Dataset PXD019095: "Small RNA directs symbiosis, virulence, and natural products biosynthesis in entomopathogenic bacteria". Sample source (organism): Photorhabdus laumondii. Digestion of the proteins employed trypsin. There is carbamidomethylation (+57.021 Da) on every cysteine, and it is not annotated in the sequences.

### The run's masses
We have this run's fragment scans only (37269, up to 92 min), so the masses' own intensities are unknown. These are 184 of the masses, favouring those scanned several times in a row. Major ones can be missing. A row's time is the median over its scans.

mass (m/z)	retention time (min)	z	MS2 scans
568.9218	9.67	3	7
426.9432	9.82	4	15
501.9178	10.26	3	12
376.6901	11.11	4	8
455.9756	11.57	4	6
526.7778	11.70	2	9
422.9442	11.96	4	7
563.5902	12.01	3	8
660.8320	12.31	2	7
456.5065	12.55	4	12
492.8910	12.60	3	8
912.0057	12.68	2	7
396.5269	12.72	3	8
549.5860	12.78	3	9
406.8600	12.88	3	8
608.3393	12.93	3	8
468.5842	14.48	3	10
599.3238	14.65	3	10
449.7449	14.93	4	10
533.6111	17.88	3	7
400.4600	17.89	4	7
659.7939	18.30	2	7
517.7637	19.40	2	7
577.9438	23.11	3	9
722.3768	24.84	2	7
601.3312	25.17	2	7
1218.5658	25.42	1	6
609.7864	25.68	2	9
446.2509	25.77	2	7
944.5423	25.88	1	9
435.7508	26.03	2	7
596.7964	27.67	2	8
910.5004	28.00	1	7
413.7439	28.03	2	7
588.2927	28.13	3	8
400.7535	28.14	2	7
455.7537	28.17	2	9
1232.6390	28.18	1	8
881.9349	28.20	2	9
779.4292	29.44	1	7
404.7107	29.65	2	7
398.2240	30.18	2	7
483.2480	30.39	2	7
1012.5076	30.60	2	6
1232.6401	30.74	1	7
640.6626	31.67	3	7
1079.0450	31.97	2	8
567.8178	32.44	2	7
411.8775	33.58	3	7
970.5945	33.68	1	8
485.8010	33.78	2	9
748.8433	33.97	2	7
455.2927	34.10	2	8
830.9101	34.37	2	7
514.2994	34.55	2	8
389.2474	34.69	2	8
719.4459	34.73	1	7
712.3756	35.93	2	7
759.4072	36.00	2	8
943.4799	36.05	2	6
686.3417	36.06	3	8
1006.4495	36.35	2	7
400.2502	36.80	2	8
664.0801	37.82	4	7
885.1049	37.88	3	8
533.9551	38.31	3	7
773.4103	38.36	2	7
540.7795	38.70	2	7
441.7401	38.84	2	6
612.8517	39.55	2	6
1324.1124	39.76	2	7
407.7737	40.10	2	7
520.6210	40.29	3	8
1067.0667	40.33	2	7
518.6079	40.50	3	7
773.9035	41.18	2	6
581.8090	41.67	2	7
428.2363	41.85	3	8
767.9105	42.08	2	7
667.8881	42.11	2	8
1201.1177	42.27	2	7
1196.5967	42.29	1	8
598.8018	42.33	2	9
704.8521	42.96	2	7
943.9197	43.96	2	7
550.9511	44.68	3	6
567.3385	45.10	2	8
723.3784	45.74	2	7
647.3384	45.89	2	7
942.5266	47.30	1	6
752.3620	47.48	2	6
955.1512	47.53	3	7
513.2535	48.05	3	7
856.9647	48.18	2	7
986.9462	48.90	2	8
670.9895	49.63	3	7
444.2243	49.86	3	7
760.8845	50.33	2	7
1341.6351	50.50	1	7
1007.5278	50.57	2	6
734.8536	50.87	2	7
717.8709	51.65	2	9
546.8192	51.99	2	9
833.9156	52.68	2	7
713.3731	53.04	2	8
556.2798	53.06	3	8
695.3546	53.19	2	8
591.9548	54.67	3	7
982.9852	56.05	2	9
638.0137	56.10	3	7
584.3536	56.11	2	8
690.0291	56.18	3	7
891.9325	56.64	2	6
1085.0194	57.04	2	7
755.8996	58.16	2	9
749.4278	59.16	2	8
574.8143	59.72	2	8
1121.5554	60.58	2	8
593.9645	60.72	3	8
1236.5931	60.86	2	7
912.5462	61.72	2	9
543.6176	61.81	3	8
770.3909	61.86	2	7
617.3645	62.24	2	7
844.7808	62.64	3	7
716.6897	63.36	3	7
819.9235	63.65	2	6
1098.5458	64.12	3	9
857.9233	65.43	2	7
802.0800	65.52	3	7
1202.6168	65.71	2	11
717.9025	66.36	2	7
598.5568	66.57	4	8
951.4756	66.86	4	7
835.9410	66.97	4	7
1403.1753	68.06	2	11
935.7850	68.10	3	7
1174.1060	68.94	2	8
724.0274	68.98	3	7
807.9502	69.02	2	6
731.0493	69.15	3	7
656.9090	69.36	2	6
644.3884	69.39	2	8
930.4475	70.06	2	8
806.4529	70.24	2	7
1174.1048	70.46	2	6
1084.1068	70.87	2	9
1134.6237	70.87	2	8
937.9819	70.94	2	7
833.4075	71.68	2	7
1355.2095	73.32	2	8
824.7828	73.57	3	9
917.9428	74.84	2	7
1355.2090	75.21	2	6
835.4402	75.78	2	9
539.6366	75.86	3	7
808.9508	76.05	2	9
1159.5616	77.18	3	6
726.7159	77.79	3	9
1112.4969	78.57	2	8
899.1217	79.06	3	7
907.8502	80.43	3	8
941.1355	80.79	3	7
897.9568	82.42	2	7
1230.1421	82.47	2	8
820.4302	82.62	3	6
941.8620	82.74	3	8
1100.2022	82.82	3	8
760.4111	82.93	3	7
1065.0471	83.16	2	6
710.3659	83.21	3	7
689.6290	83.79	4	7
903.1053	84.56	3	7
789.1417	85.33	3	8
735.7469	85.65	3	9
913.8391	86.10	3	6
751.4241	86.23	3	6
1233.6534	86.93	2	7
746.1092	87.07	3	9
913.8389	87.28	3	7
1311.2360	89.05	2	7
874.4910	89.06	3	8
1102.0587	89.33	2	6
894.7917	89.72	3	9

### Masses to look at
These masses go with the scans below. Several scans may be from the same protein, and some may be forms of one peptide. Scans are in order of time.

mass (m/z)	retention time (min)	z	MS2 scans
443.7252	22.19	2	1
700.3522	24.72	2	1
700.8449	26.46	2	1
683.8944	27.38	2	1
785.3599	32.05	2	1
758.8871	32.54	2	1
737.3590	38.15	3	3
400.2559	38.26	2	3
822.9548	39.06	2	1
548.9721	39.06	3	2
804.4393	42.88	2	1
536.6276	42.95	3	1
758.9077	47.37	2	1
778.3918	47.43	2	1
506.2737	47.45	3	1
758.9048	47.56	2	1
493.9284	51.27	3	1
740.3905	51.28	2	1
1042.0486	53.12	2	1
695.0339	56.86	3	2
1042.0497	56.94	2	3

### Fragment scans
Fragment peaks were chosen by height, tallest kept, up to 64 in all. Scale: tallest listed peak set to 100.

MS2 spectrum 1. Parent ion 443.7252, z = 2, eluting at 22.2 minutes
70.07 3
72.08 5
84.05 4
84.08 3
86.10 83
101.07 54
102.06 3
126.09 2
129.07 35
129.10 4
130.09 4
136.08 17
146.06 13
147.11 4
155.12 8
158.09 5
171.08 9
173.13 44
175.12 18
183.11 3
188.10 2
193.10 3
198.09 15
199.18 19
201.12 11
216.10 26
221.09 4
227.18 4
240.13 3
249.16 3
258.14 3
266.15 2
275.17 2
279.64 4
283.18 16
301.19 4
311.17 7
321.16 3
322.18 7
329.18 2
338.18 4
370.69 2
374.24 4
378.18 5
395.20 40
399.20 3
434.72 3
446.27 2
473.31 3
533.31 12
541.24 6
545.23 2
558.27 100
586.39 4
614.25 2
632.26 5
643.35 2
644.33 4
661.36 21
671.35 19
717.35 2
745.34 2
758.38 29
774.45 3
Ion assignments: imm L/I (86.10); a2 (101.07); b2 (129.07); imm Y (136.08); y1-17 (158.09); int(SL-28) (173.13); y1 (175.12); int(SL-18) (183.11); a3 (188.10); int(YG-28) (193.10); b3-18 (198.09); int(SL) (201.12); b3 (216.10); int(YG) (221.09); y4(2+) (279.64); a4 (301.19); b4-18 (311.17); y2-17 (321.16); b4 (329.18); y2 (338.18); y6-18(2+) (370.69); y3-17 (378.18); y3 (395.20); precursor-18(2+) (434.72); y4-17 (541.24); y4 (558.27); y5 (671.35); y6 (758.38)
Plausible peptides:
- GASLYGYR (almost certain)

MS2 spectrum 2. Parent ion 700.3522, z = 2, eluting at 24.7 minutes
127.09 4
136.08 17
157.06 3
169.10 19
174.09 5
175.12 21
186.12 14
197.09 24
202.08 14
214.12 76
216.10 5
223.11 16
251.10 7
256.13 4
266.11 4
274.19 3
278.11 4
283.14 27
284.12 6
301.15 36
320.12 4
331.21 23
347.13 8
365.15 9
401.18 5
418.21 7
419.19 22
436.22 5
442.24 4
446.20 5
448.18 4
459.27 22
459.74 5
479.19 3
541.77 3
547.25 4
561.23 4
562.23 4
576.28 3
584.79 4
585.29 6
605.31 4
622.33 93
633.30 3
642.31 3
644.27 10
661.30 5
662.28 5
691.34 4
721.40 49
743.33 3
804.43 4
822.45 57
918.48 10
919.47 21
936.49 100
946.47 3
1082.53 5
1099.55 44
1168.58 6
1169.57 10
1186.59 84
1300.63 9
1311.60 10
Ion assignments: imm Y (136.08); int(NS-28) (174.09); y1 (175.12); a2 (186.12); b2-17 (197.09); int(NS) (202.08); b2 (214.12); int(NT) (216.10); int(SY-28) (223.11); int(SY) (251.10); y2 (274.19); int(YN) (278.11); b3-18 (283.14); b3 (301.15); y3 (331.21); int(NSY-18) (347.13); int(NSY) (365.15); y4-17 (442.24); b4-18 (446.20); y4 (459.27); y8-18(2+) (459.74); int(NSYN) (479.19); y9-17(2+) (541.77); b5-17 (561.23); y10-18(2+) (584.79); y5-17 (605.31); y5 (622.33); b6-18 (661.30); b6-17 (662.28); precursor-18(2+) (691.34); y6 (721.40); y7-18 (804.43); y7 (822.45); y8-18 (918.48); y8-17 (919.47); y8 (936.49); y9-17 (1082.53); y9 (1099.55); y10-18 (1168.58); y10-17 (1169.57); y10 (1186.59); y11 (1300.63)
Plausible peptides:
- VNSYNTVYQGVR (almost certain)

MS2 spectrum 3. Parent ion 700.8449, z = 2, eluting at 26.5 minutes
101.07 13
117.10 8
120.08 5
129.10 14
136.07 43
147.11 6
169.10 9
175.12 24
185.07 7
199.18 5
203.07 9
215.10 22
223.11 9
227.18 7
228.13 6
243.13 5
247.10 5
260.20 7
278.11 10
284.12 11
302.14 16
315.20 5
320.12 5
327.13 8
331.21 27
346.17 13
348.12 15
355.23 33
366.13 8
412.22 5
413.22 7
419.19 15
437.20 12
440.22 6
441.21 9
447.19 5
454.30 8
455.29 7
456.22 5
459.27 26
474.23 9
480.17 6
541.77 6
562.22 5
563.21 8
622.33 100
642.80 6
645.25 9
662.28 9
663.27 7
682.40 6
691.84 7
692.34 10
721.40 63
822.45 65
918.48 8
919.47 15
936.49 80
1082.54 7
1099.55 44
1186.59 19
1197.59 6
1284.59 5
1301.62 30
Compared with scan 2, this peptide measures about 0.99 Da heavier. Shared peaks include scan 2's y3, y4, y5, y6, y7, y8, y9 and y10. Shifted by that mass: that scan's b2 to 215.10, b3 to 302.14, y11 to 1301.62.
Ion assignments: imm Q (101.07); imm Y (136.07); y1 (175.12); int(N[Deamidated]S) (203.07); b2 (215.10); int(YN) (278.11); b3-18 (284.12); b3 (302.14); y3 (331.21); int(N[Deamidated]SY-18) (348.12); int(N[Deamidated]SY) (366.13); b4-18 (447.19); y4 (459.27); int(N[Deamidated]SYN) (480.17); y9-17(2+) (541.77); b5-17 (562.22); y5 (622.33); y11-17(2+) (642.80); b6-18 (662.28); b6-18 13C (663.27); precursor-18(2+) (691.84); precursor-17(2+) (692.34); y6 (721.40); y7 (822.45); y8-18 (918.48); y8-17 (919.47); y8 (936.49); y9 (1099.55); y10 (1186.59); y11-17 (1284.59); y11 (1301.62)
Plausible peptides:
- VN[Deamidated]SYNTVYQGVR (almost certain)

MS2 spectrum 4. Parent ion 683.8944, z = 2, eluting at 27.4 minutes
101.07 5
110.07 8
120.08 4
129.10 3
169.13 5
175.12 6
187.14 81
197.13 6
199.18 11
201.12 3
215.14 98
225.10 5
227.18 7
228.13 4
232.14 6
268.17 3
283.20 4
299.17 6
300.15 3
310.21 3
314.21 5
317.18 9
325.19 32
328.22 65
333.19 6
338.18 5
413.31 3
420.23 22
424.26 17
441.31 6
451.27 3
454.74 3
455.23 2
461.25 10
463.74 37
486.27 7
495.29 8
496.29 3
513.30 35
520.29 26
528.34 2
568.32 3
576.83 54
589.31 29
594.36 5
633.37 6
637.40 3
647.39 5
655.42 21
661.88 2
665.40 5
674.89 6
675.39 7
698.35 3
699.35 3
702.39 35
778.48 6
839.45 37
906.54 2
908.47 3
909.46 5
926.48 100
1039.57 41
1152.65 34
Ion assignments: imm Q (101.07); imm H (110.07); y1 (175.12); a2 (187.14); b2-18 (197.13); int(IL-28) (199.18); int(IS) (201.12); b2 (215.14); int(SH) (225.10); int(IL) (227.18); y2 (232.14); b3-18 (310.21); int(LIS) (314.21); b3 (328.22); y3 (333.19); int(ISH) (338.18); a4 (413.31); y7(2+) (420.23); b4 (441.31); int(LISH) (451.27); y8-18(2+) (454.74); y8-17(2+) (455.23); y4 (461.25); y8(2+) (463.74); y9(2+) (520.29); b5 (528.34); y10(2+) (576.83); y5 (589.31); y11(2+) (633.37); a6 (637.40); b6-18 (647.39); b6 (665.40); precursor-18(2+) (674.89); precursor-17(2+) (675.39); y6 (702.39); b7 (778.48); y7 (839.45); b8 (906.54); y8-18 (908.47); y8-17 (909.46); y8 (926.48); y9 (1039.57); y10 (1152.65)
Plausible peptides:
- TILISHLQQTGR (almost certain)

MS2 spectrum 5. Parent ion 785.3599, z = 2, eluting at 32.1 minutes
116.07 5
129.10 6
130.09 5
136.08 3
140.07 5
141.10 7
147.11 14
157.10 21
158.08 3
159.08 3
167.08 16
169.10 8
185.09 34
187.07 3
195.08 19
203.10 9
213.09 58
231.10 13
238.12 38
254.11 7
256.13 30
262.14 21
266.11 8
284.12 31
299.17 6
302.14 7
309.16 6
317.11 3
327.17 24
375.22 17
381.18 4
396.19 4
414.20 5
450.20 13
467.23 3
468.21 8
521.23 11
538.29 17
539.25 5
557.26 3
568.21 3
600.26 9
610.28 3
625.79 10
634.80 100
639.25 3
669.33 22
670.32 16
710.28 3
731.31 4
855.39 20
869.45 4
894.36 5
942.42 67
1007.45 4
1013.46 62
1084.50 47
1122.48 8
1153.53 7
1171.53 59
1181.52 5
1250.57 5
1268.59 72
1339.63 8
Ion assignments: y1-18 (129.10); y1-17 (130.09); imm Y (136.08); int(AP-28) (141.10); y1 (147.11); int(PS-28) (157.10); int(SA) (159.08); int(PS-18) (167.08); int(AP) (169.10); int(PS) (185.09); int(AD) (187.07); a2 (203.10); b2-18 (213.09); b2 (231.10); int(APS-18) (238.12); int(APS) (256.13); y2 (262.14); b3-18 (284.12); b3 (302.14); int(APSA) (327.17); y3 (375.22); b4-18 (381.18); int(PSAAS) (414.20); b5-18 (468.21); y4 (538.29); b6-18 (539.25); b6 (557.26); b7-18 (610.28); y12-18(2+) (625.79); y12(2+) (634.80); y5 (669.33); y13(2+) (670.32); y7 (855.39); y8 (942.42); y9 (1013.46); y10 (1084.50); y11-18 (1153.53); y11 (1171.53); y12-18 (1250.57); y12 (1268.59); y13 (1339.63)
Plausible peptides:
- ETAPSAASADMYLDK (almost certain)

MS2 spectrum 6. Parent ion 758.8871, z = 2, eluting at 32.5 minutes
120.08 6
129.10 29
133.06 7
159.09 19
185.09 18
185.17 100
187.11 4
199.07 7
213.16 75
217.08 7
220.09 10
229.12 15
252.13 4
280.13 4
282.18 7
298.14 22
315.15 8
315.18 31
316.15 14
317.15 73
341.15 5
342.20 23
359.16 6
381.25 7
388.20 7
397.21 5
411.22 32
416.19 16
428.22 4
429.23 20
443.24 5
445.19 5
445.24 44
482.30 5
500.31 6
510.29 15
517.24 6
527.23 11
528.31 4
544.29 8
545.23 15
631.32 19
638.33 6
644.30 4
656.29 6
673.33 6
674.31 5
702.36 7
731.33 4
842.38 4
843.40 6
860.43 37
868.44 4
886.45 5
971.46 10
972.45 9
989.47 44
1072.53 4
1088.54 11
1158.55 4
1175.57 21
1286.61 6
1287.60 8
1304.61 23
Ion assignments: y1 (133.06); imm W (159.09); int(PS) (185.09); a2 (185.17); int(SV) (187.11); int(ES-18) (199.07); b2 (213.16); int(ES) (217.08); y2 (220.09); int(VE) (229.12); int(VES-18) (298.14); int(GAW) (315.15); int(WK) (315.18); int(VES) (316.15); y3 (317.15); b3 (342.20); int(ETGA) (359.16); b4-18 (411.22); int(TGAW) (416.19); y4-17 (428.22); b4 (429.23); int(GAWK) (443.24); int(ESVE) (445.19); y4 (445.24); a5 (500.31); b5-18 (510.29); b5 (528.31); y5 (631.32); y12-17(2+) (644.30); y6 (702.36); y8-17 (843.40); y8 (860.43); b9-18 (868.44); b9 (886.45); y9-18 (971.46); y9-17 (972.45); y9 (989.47); b10 (1072.53); y10 (1088.54); y11-17 (1158.55); y11 (1175.57); y12-18 (1286.61); y12-17 (1287.60); y12 (1304.61)
Plausible peptides:
- LVESVETGAWKPSN (almost certain)

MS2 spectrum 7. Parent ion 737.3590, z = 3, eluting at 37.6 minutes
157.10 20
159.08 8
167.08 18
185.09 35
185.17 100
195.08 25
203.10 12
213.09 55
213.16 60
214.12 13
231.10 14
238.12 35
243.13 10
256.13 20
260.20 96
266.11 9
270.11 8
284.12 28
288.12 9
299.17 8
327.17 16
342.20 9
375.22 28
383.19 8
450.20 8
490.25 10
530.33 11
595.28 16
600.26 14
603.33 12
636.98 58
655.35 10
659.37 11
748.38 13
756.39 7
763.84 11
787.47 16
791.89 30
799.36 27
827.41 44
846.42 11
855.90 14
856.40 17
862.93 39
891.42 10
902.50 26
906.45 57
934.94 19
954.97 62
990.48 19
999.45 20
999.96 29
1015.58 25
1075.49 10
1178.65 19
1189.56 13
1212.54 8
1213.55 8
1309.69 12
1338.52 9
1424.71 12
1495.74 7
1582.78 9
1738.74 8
Compared with scan 5, this peptide measures about 640.35 Da heavier. The peaks in common include that scan's b2. Moved by the same mass: scan 5's y1 to 787.47 (y7 here), y2 to 902.50 (y8 here), y3 to 1015.58 (y9 here), y4 to 1178.65 (y10 here), y5 to 1309.69 (y11 here).
Ion assignments: int(PS-28) (157.10); int(SA) (159.08); int(PS-18) (167.08); int(PS) (185.09); a2 (203.10); b2-18 (213.09); int(NV) (214.12); b2 (231.10); int(APS-18) (238.12); int(APS) (256.13); y2 (260.20); b3-18 (284.12); int(APSA) (327.17); y5 (530.33); y18(3+) (636.98); y11(2+) (655.35); y6 (659.37); y13(2+) (748.38); y7 (787.47); y14(2+) (791.89); y15(2+) (827.41); y16(2+) (862.93); y8 (902.50); y17(2+) (906.45); y18(2+) (954.97); y9 (1015.58); y10 (1178.65); y11 (1309.69); y12 (1424.71); y13 (1495.74); y14 (1582.78)
Plausible peptides:
- ETAPSAASADMYLDKEGNVIK (almost certain)
Another precursor seems to contribute: VLESAIANAEHNDGADIDDLK, 3+, precursor 737.36. Ions: b2 (213.16); b3 (342.20); y3 (375.22); y4 (490.25); y5 (603.33); y8 (846.42); y10 (1075.49); y11 (1212.54)

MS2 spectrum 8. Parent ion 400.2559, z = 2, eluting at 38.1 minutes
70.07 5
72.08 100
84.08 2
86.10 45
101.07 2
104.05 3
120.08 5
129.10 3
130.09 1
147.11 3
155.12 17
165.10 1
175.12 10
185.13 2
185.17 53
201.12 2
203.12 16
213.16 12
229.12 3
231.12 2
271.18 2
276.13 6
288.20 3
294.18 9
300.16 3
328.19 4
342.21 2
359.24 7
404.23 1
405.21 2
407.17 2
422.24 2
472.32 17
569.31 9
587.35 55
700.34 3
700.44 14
Ion assignments: imm V (72.08); imm L/I (86.10); y1 (175.12); int(LA) (185.13); a2 (185.17); int(LD-28) (201.12); b2 (213.16); int(LD) (229.12); y2-17 (271.18); y2 (288.20); y5(2+) (294.18); int(DLA) (300.16); b3 (328.19); y3-17 (342.21); y3 (359.24); y4 (472.32); y5 (587.35)
Plausible peptides:
- VLDLAIR (almost certain)

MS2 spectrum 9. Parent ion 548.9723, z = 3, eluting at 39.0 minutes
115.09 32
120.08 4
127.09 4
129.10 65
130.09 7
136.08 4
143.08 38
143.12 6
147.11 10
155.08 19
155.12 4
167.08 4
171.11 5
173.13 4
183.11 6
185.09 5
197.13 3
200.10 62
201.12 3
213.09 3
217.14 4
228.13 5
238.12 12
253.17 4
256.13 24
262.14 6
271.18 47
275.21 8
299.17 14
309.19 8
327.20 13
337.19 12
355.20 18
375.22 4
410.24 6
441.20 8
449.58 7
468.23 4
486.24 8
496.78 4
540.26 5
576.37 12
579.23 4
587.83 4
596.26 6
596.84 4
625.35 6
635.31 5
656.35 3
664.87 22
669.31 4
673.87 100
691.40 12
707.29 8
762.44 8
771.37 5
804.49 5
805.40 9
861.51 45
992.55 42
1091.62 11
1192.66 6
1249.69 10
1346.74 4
Ion assignments: a2 (115.09); int(PG-28) (127.09); y1-18 (129.10); y1-17 (130.09); b2 (143.08); int(GL-28) (143.12); y1 (147.11); int(PG) (155.08); int(GL) (171.11); int(TV-28) (173.13); int(TV-18) (183.11); int(VP) (197.13); b3 (200.10); int(TV) (201.12); int(AGV) (228.13); int(PGT-18) (238.12); int(PGT) (256.13); a4 (271.18); y2 (275.21); b4 (299.17); int(VPGT) (355.20); int(PGTVM) (486.24); y9(2+) (496.78); y5 (576.37); y11-18(2+) (587.83); y11(2+) (596.84); y12(2+) (625.35); y13-18(2+) (664.87); y13(2+) (673.87); y6 (691.40); y7 (804.49); y8 (861.51); y9 (992.55); y10 (1091.62); y11 (1192.66); y12 (1249.69); y13 (1346.74)
Plausible peptides:
- AAGVPGTVMGLDSTLKK (almost certain)

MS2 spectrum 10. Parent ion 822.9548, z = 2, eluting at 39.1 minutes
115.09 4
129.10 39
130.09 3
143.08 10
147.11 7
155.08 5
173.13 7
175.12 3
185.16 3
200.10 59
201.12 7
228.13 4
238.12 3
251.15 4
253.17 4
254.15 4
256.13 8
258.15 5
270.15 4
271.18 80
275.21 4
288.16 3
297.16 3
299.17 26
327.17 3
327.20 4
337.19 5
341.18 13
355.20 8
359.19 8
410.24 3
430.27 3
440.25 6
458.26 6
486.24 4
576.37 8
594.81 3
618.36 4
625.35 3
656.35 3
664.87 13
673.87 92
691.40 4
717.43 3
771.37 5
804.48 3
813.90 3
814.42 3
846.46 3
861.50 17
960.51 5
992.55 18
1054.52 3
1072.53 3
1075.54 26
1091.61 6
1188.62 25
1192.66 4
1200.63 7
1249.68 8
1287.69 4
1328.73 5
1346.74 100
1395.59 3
The same neutral mass as scan 9, at another charge and at about the same time. Shared peaks include that scan's y8, y9, y10, y11, y12, y12(2+), y13 and y13(2+).
Ion assignments: a2 (115.09); y1-18 (129.10); y1-17 (130.09); b2 (143.08); y1 (147.11); int(PG) (155.08); int(TV-28) (173.13); b3 (200.10); int(TV) (201.12); int(AGV) (228.13); int(PGT-18) (238.12); int(GVP) (254.15); int(PGT) (256.13); int(GTV) (258.15); a4 (271.18); y2 (275.21); b4 (299.17); int(VPGT) (355.20); int(STLK) (430.27); int(PGTVM) (486.24); y5 (576.37); y12(2+) (625.35); y13-18(2+) (664.87); y13(2+) (673.87); y6 (691.40); y7 (804.48); y8 (861.50); y9 (992.55); y10 (1091.61); y11 (1192.66); y12 (1249.68); y13-18 (1328.73); y13 (1346.74)
Plausible peptides:
- AAGVPGTVMGLDSTLKK (almost certain)

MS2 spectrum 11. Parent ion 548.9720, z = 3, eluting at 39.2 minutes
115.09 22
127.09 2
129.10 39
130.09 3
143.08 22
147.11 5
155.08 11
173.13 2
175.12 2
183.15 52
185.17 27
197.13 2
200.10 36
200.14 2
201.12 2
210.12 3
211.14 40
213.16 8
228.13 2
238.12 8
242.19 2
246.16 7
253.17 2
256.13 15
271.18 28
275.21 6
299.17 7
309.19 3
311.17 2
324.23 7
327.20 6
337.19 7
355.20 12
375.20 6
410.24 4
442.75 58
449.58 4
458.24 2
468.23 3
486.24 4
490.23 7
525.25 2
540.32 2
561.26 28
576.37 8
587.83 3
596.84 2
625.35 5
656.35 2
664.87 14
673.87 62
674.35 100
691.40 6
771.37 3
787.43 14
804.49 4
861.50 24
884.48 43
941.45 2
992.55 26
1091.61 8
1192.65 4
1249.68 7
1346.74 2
Same neutral mass as scan 10, at another charge and at about the same time. The peaks in common include that scan's y8, y9, y10, y11, y12, y12(2+), y13 and y13(2+).
Ion assignments: a2 (115.09); int(PG-28) (127.09); y1-18 (129.10); y1-17 (130.09); b2 (143.08); y1 (147.11); int(PG) (155.08); int(TV-28) (173.13); int(VP) (197.13); b3 (200.10); int(TV) (201.12); int(AGV) (228.13); int(PGT-18) (238.12); int(LK) (242.19); int(PGT) (256.13); a4 (271.18); y2 (275.21); b4 (299.17); int(GVPG) (311.17); int(VPGT) (355.20); int(PGTVM) (486.24); y5 (576.37); y11-18(2+) (587.83); y11(2+) (596.84); y12(2+) (625.35); y13-18(2+) (664.87); y13(2+) (673.87); y6 (691.40); y16(2+) (787.43); y7 (804.49); y8 (861.50); y9 (992.55); y10 (1091.61); y11 (1192.65); y12 (1249.68); y13 (1346.74)
Plausible peptides:
- AAGVPGTVMGLDSTLKK (almost certain)
Another precursor seems to contribute: LVPIIADEAR, 2+, precursor 548.82. Ions: y1 (175.12); b2 (213.16); y2 (246.16); y3 (375.20); y4 (490.23); y5 (561.26); y6 (674.35); y8 (884.48)

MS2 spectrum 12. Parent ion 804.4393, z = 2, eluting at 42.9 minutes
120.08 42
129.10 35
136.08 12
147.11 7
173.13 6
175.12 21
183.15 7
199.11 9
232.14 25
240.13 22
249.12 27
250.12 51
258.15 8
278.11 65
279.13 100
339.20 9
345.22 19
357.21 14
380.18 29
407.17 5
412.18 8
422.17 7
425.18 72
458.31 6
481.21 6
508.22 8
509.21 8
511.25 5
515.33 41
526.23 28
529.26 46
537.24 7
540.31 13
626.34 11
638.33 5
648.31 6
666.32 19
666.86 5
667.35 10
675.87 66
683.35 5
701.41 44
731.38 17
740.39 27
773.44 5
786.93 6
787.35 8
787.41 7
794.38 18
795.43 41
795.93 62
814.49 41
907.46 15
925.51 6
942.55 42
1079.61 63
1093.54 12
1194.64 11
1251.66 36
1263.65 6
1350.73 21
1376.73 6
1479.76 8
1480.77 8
Ion assignments: y1 (175.12); y2 (232.14); b2-18 (240.13); b2 (258.15); b3-18 (339.20); y3 (345.22); b3 (357.21); y4 (458.31); b5-18 (511.25); y5 (515.33); b5 (529.26); y9(2+) (540.31); y11(2+) (626.34); a6 (638.33); b6-18 (648.31); b6 (666.32); y12-18(2+) (666.86); y12-17(2+) (667.35); y12(2+) (675.87); y6 (701.41); y13-18(2+) (731.38); y13(2+) (740.39); b7 (794.38); precursor-18(2+) (795.43); precursor-17(2+) (795.93); y7 (814.49); b8 (907.46); y8 (942.55); y9 (1079.61); b9 (1093.54); y10 (1194.64); y11 (1251.66); b11 (1263.65); y12 (1350.73); b12 (1376.73); y13 (1479.76); y13 13C (1480.77)
Plausible peptides:
- KEVGDHQLWGLLGR (almost certain)

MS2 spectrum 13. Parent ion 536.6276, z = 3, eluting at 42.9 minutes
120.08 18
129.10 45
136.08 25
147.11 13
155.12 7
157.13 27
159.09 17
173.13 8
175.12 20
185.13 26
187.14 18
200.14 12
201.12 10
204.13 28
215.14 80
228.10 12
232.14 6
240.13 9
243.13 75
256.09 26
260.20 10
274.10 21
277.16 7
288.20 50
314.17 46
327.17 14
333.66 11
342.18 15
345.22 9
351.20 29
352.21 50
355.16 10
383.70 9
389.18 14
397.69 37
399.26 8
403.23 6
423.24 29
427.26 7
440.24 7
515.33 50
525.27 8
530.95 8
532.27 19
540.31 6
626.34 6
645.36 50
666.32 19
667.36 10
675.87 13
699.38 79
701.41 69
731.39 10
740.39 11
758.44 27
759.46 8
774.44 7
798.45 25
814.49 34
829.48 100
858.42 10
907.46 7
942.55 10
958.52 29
The same neutral mass as scan 12, in a different charge state and at about the same time. The peaks in common include that scan's y5, y6, y7, y8, y9(2+), y11(2+), y12(2+) and y13(2+).
Ion assignments: imm W (159.09); y1 (175.12); y2 (232.14); b2-18 (240.13); b6(2+) (333.66); y3 (345.22); b7-17(2+) (389.18); b7(2+) (397.69); y5 (515.33); precursor-17(3+) (530.95); y9(2+) (540.31); y11(2+) (626.34); b6 (666.32); y12-17(2+) (667.36); y12(2+) (675.87); y6 (701.41); y13-18(2+) (731.39); y13(2+) (740.39); y7 (814.49); b8 (907.46); y8 (942.55)
Plausible peptides:
- KEVGDHQLWGLLGR (almost certain)
Another precursor seems to contribute: IEAIIEDIR, 2+, precursor 536.31. Ions: b2 (243.13); y2 (288.20); b3 (314.17); y3 (403.23); b4 (427.26); y4 (532.27); y5 (645.36); y6 (758.44); y7 (829.48); y8 (958.52)

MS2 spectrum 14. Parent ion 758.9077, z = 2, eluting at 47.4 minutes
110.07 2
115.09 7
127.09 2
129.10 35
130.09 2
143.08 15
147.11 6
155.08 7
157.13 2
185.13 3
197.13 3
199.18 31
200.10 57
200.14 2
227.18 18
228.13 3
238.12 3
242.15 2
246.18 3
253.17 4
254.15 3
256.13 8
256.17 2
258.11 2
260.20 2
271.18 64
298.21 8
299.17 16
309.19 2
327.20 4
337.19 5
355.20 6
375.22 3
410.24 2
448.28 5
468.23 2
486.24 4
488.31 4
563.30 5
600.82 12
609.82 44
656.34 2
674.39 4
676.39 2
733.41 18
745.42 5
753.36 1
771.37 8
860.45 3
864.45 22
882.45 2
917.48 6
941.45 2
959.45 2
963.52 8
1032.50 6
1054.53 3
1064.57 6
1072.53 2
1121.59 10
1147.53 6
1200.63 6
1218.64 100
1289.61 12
Compared with scan 11, this peptide measures about 128.09 Da lighter. Shared peaks include that scan's b2, b3, b4 and y1. Moved by the same mass: that scan's y5 to 448.28 (y4 here), y6 to 563.30 (y5 here), y7 to 676.39 (y6 here), y8 to 733.41 (y7 here), y9 to 864.45 (y8 here).
Ion assignments: a2 (115.09); int(PG-28) (127.09); y1-18 (129.10); y1-17 (130.09); b2 (143.08); y1 (147.11); int(PG) (155.08); int(VP) (197.13); b3 (200.10); int(AGV) (228.13); int(PGT-18) (238.12); int(GVP) (254.15); int(PGT) (256.13); y2 (260.20); a4 (271.18); b4 (299.17); int(VPGT) (355.20); y4 (448.28); int(PGTVM) (486.24); y5 (563.30); y12-18(2+) (600.82); y12(2+) (609.82); y6 (676.39); y7 (733.41); y8 (864.45); y9 (963.52); y10 (1064.57); y11 (1121.59); y12-18 (1200.63); y12 (1218.64)
Plausible peptides:
- AAGVPGTVMGLDSTLK (almost certain)
Another precursor seems to contribute: IIAADNGDAWLEVK, 2+, precursor 757.89. Ions: b2 (227.18); y2 (246.18); b3 (298.21); y3 (375.22); y4 (488.31); y5 (674.39); y6 (745.42); y7 (860.45); y8 (917.48)

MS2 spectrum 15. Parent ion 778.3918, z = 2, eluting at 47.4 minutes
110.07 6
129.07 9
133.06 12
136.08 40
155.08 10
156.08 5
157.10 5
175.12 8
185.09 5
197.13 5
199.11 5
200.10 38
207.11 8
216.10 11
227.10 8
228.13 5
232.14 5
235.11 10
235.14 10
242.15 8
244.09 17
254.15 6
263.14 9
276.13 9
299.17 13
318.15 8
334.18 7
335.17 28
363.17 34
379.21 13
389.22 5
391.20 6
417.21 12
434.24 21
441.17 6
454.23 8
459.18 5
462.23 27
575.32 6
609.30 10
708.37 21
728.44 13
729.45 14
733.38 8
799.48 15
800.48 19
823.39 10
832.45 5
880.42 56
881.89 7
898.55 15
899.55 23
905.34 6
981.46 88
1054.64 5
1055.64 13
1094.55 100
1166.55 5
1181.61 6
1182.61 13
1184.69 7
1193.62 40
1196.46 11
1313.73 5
Ion assignments: b2 (129.07); imm Y (136.08); y1 (175.12); b3 (200.10); int(AY-28) (207.11); y2 (232.14); int(AY) (235.11); int(YV-28) (235.14); int(YV) (263.14); int(AYV) (334.18); a4 (335.17); b4 (363.17); y3 (379.21); a5 (434.24); b5 (462.23); b6 (575.32); y5 (609.30); y6 (708.37); b8 (733.38); y7 (823.39); y8 (880.42); y9 (981.46); y10 (1094.55); y11 (1193.62)
Plausible peptides:
- GAAYVITGDVTEFGR (almost certain)
Another precursor seems to contribute: AAVEEGVVAGGGVALVR, 2+, precursor 777.44. Ions: b3 (242.15); y8 (728.44); y9 (799.48); y10 (898.55); y12 (1054.64)

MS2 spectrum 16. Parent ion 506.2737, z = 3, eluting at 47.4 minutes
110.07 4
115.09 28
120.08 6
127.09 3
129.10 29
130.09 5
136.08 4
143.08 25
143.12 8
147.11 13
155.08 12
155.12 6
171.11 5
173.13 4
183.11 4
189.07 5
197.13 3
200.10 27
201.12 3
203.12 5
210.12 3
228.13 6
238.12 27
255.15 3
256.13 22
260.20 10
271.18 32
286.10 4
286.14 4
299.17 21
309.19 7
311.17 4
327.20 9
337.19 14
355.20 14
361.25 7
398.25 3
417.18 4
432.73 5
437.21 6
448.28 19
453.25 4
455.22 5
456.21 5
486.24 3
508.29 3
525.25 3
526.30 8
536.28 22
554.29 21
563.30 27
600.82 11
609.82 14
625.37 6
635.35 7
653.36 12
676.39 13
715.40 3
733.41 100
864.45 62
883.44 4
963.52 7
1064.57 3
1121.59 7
Same neutral mass as scan 14, at another charge and at about the same time. Shared peaks include that scan's y5, y6, y7, y8, y9, y10, y11 and y12(2+).
Ion assignments: a2 (115.09); int(PG-28) (127.09); y1-18 (129.10); y1-17 (130.09); b2 (143.08); int(GL-28) (143.12); y1 (147.11); int(PG) (155.08); int(GL) (171.11); int(TV-28) (173.13); int(TV-18) (183.11); int(MG) (189.07); int(VP) (197.13); b3 (200.10); int(TV) (201.12); int(AGV) (228.13); int(PGT-18) (238.12); int(PGT) (256.13); y2 (260.20); a4 (271.18); int(GLD) (286.14); b4 (299.17); int(GVPG) (311.17); int(VPGT) (355.20); y3 (361.25); int(MGLD) (417.18); y8(2+) (432.73); y4 (448.28); b6 (453.25); int(PGTVM) (486.24); a7 (526.30); b7-18 (536.28); b7 (554.29); y5 (563.30); y12-18(2+) (600.82); y12(2+) (609.82); a8 (625.37); b8-18 (635.35); b8 (653.36); y6 (676.39); y7-18 (715.40); y7 (733.41); y8 (864.45); y9 (963.52); y10 (1064.57); y11 (1121.59)
Plausible peptides:
- AAGVPGTVMGLDSTLK (almost certain)

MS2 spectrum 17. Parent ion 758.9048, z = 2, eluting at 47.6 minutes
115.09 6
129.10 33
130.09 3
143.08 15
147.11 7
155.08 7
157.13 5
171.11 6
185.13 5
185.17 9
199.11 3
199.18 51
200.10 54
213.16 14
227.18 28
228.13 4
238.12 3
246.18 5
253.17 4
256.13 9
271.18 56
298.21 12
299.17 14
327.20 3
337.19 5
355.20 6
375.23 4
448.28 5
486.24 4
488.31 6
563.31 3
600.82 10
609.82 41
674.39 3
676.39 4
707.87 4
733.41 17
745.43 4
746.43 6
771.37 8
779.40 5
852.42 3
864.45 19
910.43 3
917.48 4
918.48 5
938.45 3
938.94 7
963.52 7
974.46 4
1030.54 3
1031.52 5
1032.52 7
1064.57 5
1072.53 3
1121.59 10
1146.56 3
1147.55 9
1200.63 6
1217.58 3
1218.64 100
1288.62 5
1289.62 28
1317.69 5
Same neutral mass as scan 16, in a different charge state and at about the same time. Recurring here: scan 16's y5, y6, y7, y8, y9, y10, y11 and y12(2+).
Ion assignments: a2 (115.09); y1-18 (129.10); y1-17 (130.09); b2 (143.08); y1 (147.11); int(PG) (155.08); int(GL) (171.11); b3 (200.10); int(AGV) (228.13); int(PGT-18) (238.12); int(PGT) (256.13); a4 (271.18); b4 (299.17); int(VPGT) (355.20); y4 (448.28); int(PGTVM) (486.24); y5 (563.31); y12-18(2+) (600.82); y12(2+) (609.82); y6 (676.39); y7 (733.41); y8 (864.45); y9 (963.52); y10 (1064.57); y11 (1121.59); y12-18 (1200.63); y12 (1218.64)
Plausible peptides:
- AAGVPGTVMGLDSTLK (almost certain)
Another precursor seems to contribute: IIAADNGDAWLEVK, 2+, precursor 757.89. Ions: b2 (227.18); y2 (246.18); b3 (298.21); y3 (375.23); y4 (488.31); y5 (674.39); y6 (745.43); y8 (917.48); y9 (1031.52); y10 (1146.56); y11 (1217.58); y12 (1288.62)

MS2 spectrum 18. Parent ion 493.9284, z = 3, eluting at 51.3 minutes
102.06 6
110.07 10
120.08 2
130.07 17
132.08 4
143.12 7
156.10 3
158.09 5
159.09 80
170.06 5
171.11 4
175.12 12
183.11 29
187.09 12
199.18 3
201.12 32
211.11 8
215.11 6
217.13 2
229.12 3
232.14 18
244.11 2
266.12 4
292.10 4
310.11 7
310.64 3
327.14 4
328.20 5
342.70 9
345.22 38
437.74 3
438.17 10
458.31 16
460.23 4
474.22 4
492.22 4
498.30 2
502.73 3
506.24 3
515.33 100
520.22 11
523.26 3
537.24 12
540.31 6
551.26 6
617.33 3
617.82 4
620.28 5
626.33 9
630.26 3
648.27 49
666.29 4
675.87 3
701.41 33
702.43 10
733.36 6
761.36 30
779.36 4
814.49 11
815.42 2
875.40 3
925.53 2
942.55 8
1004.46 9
Compared with scan 13, this peptide measures about 128.10 Da lighter. The peaks in common include scan 13's y3, y5, y6, y7, y8, y9(2+), y11(2+) and y12(2+). Shifted by that mass: that scan's b8 to 779.36 (b7 here).
Ion assignments: a1 (102.06); imm H (110.07); int(GL-28) (143.12); y1-17 (158.09); imm W (159.09); int(GL) (171.11); y1 (175.12); a2 (201.12); b2-18 (211.11); y2-17 (215.11); b2 (229.12); y2 (232.14); int(WG) (244.11); int(HQ) (266.12); int(GDH) (310.11); y3-17 (328.20); y6-17(2+) (342.70); y3 (345.22); int(GDHQ) (438.17); y4 (458.31); b8-18(2+) (474.22); y5-17 (498.30); b9-18(2+) (502.73); y5 (515.33); b5-18 (520.22); y9(2+) (540.31); y11-18(2+) (617.33); y11-17(2+) (617.82); y11(2+) (626.33); b6-18 (648.27); b6 (666.29); y12(2+) (675.87); y6 (701.41); b7-18 (761.36); b7 (779.36); y7 (814.49); y8-17 (925.53); y8 (942.55); b9-18 (1004.46)
Plausible peptides:
- EVGDHQLWGLLGR (almost certain)

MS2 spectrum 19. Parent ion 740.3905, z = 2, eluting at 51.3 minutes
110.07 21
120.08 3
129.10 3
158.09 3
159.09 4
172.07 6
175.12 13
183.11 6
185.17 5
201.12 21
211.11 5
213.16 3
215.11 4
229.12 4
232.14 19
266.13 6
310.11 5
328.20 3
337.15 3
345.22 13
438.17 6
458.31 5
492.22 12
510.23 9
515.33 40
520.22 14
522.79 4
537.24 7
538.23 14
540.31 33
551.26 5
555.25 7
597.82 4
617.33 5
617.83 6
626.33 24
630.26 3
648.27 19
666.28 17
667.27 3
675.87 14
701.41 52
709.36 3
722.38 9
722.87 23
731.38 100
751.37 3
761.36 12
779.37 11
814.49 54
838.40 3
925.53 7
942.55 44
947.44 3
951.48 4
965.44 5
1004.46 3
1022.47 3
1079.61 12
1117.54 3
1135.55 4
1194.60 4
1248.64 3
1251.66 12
The same neutral mass as scan 18, in a different charge state and at about the same time. Shared peaks include scan 18's y4, y5, y6, y7, y8, y9(2+), y11(2+) and y12(2+).
Ion assignments: imm H (110.07); y1-17 (158.09); imm W (159.09); y1 (175.12); a2 (201.12); b2-18 (211.11); y2-17 (215.11); b2 (229.12); y2 (232.14); int(HQ) (266.13); int(GDH) (310.11); y3-17 (328.20); y3 (345.22); int(GDHQ) (438.17); y4 (458.31); a5 (510.23); y5 (515.33); b5-18 (520.22); b5 (538.23); y9(2+) (540.31); y10(2+) (597.82); y11-18(2+) (617.33); y11-17(2+) (617.83); y11(2+) (626.33); b6-18 (648.27); b6 (666.28); y12(2+) (675.87); y6 (701.41); precursor-18(2+) (731.38); a7 (751.37); b7-18 (761.36); b7 (779.37); y7 (814.49); y8-17 (925.53); y8 (942.55); b8-18 (947.44); b8 (965.44); b9-18 (1004.46); b9 (1022.47); y9 (1079.61); b10-18 (1117.54); b10 (1135.55); b11 (1248.64); y11 (1251.66)
Plausible peptides:
- EVGDHQLWGLLGR (almost certain)

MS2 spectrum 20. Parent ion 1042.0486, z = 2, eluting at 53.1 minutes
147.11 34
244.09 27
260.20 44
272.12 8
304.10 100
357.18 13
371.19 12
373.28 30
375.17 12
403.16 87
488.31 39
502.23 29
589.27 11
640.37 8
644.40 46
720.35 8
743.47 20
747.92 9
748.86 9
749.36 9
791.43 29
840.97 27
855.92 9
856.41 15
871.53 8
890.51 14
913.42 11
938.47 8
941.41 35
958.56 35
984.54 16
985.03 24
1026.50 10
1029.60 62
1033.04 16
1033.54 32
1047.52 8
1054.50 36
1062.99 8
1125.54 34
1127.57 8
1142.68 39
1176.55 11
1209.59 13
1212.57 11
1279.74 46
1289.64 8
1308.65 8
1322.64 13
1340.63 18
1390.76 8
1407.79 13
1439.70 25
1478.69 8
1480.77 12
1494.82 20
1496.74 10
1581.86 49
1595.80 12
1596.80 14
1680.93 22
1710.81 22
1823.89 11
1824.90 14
Ion assignments: y1 (147.11); y2 (260.20); int(GVD) (272.12); b3 (304.10); int(VGVD) (371.19); y3 (373.28); a4 (375.17); b4 (403.16); y4 (488.31); b5 (502.23); b6 (589.27); y12(2+) (640.37); y6 (644.40); b14(2+) (720.35); y7 (743.47); y14(2+) (747.92); b15(2+) (748.86); b15(2+) 13C (749.36); y15(2+) (791.43); y16(2+) (840.97); y8 (871.53); y17(2+) (890.51); a9 (913.42); b9 (941.41); y9 (958.56); y19(2+) (984.54); y19(2+) 13C (985.03); a10 (1026.50); y10 (1029.60); precursor-18(2+) (1033.04); precursor-17(2+) (1033.54); b10 (1054.50); b11 (1125.54); y11 (1142.68); b12 (1212.57); y12 (1279.74); b13 (1340.63); y13-17 (1390.76); y13 (1407.79); b14 (1439.70); y14 (1494.82); y15 (1581.86); b16 (1595.80); b16 13C (1596.80); y16 (1680.93); b17 (1710.81); b18 (1823.89); b18 13C (1824.90)
Plausible peptides:
- N[Deamidated]GMVVSSQHLASQVGVDILK (almost certain)

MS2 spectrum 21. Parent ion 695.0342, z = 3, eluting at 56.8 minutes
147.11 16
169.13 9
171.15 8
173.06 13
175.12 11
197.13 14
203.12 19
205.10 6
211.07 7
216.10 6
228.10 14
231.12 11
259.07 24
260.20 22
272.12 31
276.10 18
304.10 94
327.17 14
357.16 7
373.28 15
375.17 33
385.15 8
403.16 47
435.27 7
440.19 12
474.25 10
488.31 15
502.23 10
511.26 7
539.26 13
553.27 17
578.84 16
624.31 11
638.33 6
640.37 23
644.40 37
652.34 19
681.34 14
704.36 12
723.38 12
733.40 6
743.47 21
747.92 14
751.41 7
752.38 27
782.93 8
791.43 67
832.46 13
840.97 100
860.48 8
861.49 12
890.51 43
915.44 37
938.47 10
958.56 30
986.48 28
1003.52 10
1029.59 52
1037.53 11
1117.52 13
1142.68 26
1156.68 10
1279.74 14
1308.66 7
The same neutral mass as scan 20, in a different charge state, but 4 min later. Shared peaks include that scan's y10, y11, y12, y12(2+), y14(2+), y15(2+), y16(2+) and y17(2+).
Ion assignments: y1 (147.11); b2 (173.06); int(MV-28) (203.12); int(SQ) (216.10); int(MV) (231.12); y2 (260.20); int(GVD) (272.12); a3 (276.10); b3 (304.10); y3 (373.28); a4 (375.17); b4-18 (385.15); b4 (403.16); int(SSQH) (440.19); y4 (488.31); b5 (502.23); y12(2+) (640.37); y6 (644.40); y7 (743.47); y14(2+) (747.92); y15-17(2+) (782.93); y15(2+) (791.43); y16-17(2+) (832.46); y16(2+) (840.97); y17(2+) (890.51); y9 (958.56); y10 (1029.59); y11 (1142.68); y12 (1279.74)
Plausible peptides:
- N[Deamidated]GMVVSSQHLASQVGVDILK (highly likely)

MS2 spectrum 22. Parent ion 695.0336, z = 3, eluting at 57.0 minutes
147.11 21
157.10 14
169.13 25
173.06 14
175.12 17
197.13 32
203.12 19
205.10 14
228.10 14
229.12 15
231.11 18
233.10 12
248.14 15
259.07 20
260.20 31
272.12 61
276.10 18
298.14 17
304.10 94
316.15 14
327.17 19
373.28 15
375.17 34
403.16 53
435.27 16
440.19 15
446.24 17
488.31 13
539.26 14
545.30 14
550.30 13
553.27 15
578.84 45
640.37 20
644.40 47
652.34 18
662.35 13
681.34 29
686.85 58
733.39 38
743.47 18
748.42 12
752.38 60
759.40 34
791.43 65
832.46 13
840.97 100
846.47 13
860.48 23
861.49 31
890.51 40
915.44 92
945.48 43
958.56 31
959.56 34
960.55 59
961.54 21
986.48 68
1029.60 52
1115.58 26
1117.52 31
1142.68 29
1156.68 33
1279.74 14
The same precursor as scan 21 and at about the same time. Recurring here: scan 21's y9, y10, y11, y12, y12(2+), y15(2+), y16(2+) and y17(2+).
Ion assignments: y1 (147.11); b2 (173.06); y2 (260.20); int(GVD) (272.12); a3 (276.10); b3 (304.10); y3 (373.28); a4 (375.17); b4 (403.16); int(SSQH) (440.19); y4 (488.31); y12(2+) (640.37); y6 (644.40); y7 (743.47); y15(2+) (791.43); y16-17(2+) (832.46); y16(2+) (840.97); y17(2+) (890.51); y9 (958.56); y9 13C (959.56); y10 (1029.60); y11 (1142.68); y12 (1279.74)
Plausible peptides:
- N[Deamidated]GMVVSSQHLASQVGVDILK (highly likely)

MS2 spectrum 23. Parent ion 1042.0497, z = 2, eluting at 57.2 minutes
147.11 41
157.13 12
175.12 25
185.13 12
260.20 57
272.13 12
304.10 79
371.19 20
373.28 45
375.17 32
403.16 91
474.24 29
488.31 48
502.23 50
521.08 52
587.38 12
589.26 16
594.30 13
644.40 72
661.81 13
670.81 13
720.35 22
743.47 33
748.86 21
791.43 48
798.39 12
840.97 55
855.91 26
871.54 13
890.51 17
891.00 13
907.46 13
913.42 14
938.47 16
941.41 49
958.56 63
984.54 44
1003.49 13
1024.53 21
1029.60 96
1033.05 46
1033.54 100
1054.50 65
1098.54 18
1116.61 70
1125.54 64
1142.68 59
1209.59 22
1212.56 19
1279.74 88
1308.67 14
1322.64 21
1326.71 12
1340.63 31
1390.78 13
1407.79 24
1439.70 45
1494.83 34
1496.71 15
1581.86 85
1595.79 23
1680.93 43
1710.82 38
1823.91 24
The same precursor as scan 20, but 4 min later. Shared peaks include that scan's y13, y14, y15, y15(2+), y16, y16(2+), y17(2+) and y19(2+).
Ion assignments: y1 (147.11); int(LA-28) (157.13); int(LA) (185.13); y2 (260.20); int(GVD) (272.13); b3 (304.10); int(VGVD) (371.19); y3 (373.28); a4 (375.17); b4 (403.16); a5 (474.24); y4 (488.31); b5 (502.23); y5 (587.38); b6 (589.26); y6 (644.40); b13-18(2+) (661.81); b13(2+) (670.81); b14(2+) (720.35); y7 (743.47); b15(2+) (748.86); y15(2+) (791.43); b16(2+) (798.39); y16(2+) (840.97); b17(2+) (855.91); y8 (871.54); y17(2+) (890.51); y17(2+) 13C (891.00); a9 (913.42); b9 (941.41); y9 (958.56); y19(2+) (984.54); y10 (1029.60); precursor-18(2+) (1033.05); precursor-17(2+) (1033.54); b10 (1054.50); b11 (1125.54); y11 (1142.68); b12 (1212.56); y12 (1279.74); b13 (1340.63); y13-17 (1390.78); y13 (1407.79); b14 (1439.70); y14 (1494.83); b15 (1496.71); y15 (1581.86); b16 (1595.79); y16 (1680.93); b17 (1710.82); b18 (1823.91)
Plausible peptides:
- N[Deamidated]GMVVSSQHLASQVGVDILK (almost certain)

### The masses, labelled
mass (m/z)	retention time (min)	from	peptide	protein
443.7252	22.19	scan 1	GASLYGYR	ggt
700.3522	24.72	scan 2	VNSYNTVYQGVR	Curli production assembly/transport component CsgG (A0A6L9JIJ9)
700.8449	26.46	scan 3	VN[Deamidated]SYNTVYQGVR	Curli production assembly/transport component CsgG (A0A6L9JIJ9)
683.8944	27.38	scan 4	TILISHLQQTGR	Curli production assembly/transport component CsgG (A0A6L9JIJ9)
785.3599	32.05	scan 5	ETAPSAASADMYLDK	ggt
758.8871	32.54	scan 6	LVESVETGAWKPSN	Curli production assembly/transport component CsgG (A0A6L9JIJ9)
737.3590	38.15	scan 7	ETAPSAASADMYLDKEGNVIK	ggt
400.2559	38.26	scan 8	VLDLAIR	Curli production assembly/transport component CsgG (A0A6L9JIJ9)
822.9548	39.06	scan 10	AAGVPGTVMGLDSTLKK	ggt
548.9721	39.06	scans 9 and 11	AAGVPGTVMGLDSTLKK	ggt
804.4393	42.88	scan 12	KEVGDHQLWGLLGR	Curli production assembly/transport component CsgG (A0A6L9JIJ9)
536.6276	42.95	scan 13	KEVGDHQLWGLLGR	Curli production assembly/transport component CsgG (A0A6L9JIJ9)
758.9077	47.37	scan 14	AAGVPGTVMGLDSTLK	ggt
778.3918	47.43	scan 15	GAAYVITGDVTEFGR	Curli production assembly/transport component CsgG (A0A6L9JIJ9)
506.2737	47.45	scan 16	AAGVPGTVMGLDSTLK	ggt
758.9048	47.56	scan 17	AAGVPGTVMGLDSTLK	ggt
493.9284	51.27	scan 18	EVGDHQLWGLLGR	Curli production assembly/transport component CsgG (A0A6L9JIJ9)
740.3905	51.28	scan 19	EVGDHQLWGLLGR	Curli production assembly/transport component CsgG (A0A6L9JIJ9)
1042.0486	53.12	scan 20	N[Deamidated]GMVVSSQHLASQVGVDILK	ggt
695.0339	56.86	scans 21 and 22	N[Deamidated]GMVVSSQHLASQVGVDILK	ggt
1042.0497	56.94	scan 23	N[Deamidated]GMVVSSQHLASQVGVDILK	ggt

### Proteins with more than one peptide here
- Scans 1, 5, 7, 9, 10, 11, 14, 16, 17, 20, 21, 22 and 23: 6 peptides of Glutathione hydrolase proenzyme (ggt, A0A6L9JMZ4). These scans cover residues 32-51 and 99-144 of its 586 residues.
- Scans 2, 3, 4, 6, 8, 12, 13, 15, 18 and 19: 7 peptides of Curli production assembly/transport component CsgG (GPY51_09295, A0A6L9JIJ9). These scans cover residues 33-44, 76-87, 114-142, 198-204 and 210-223 of its 223 residues.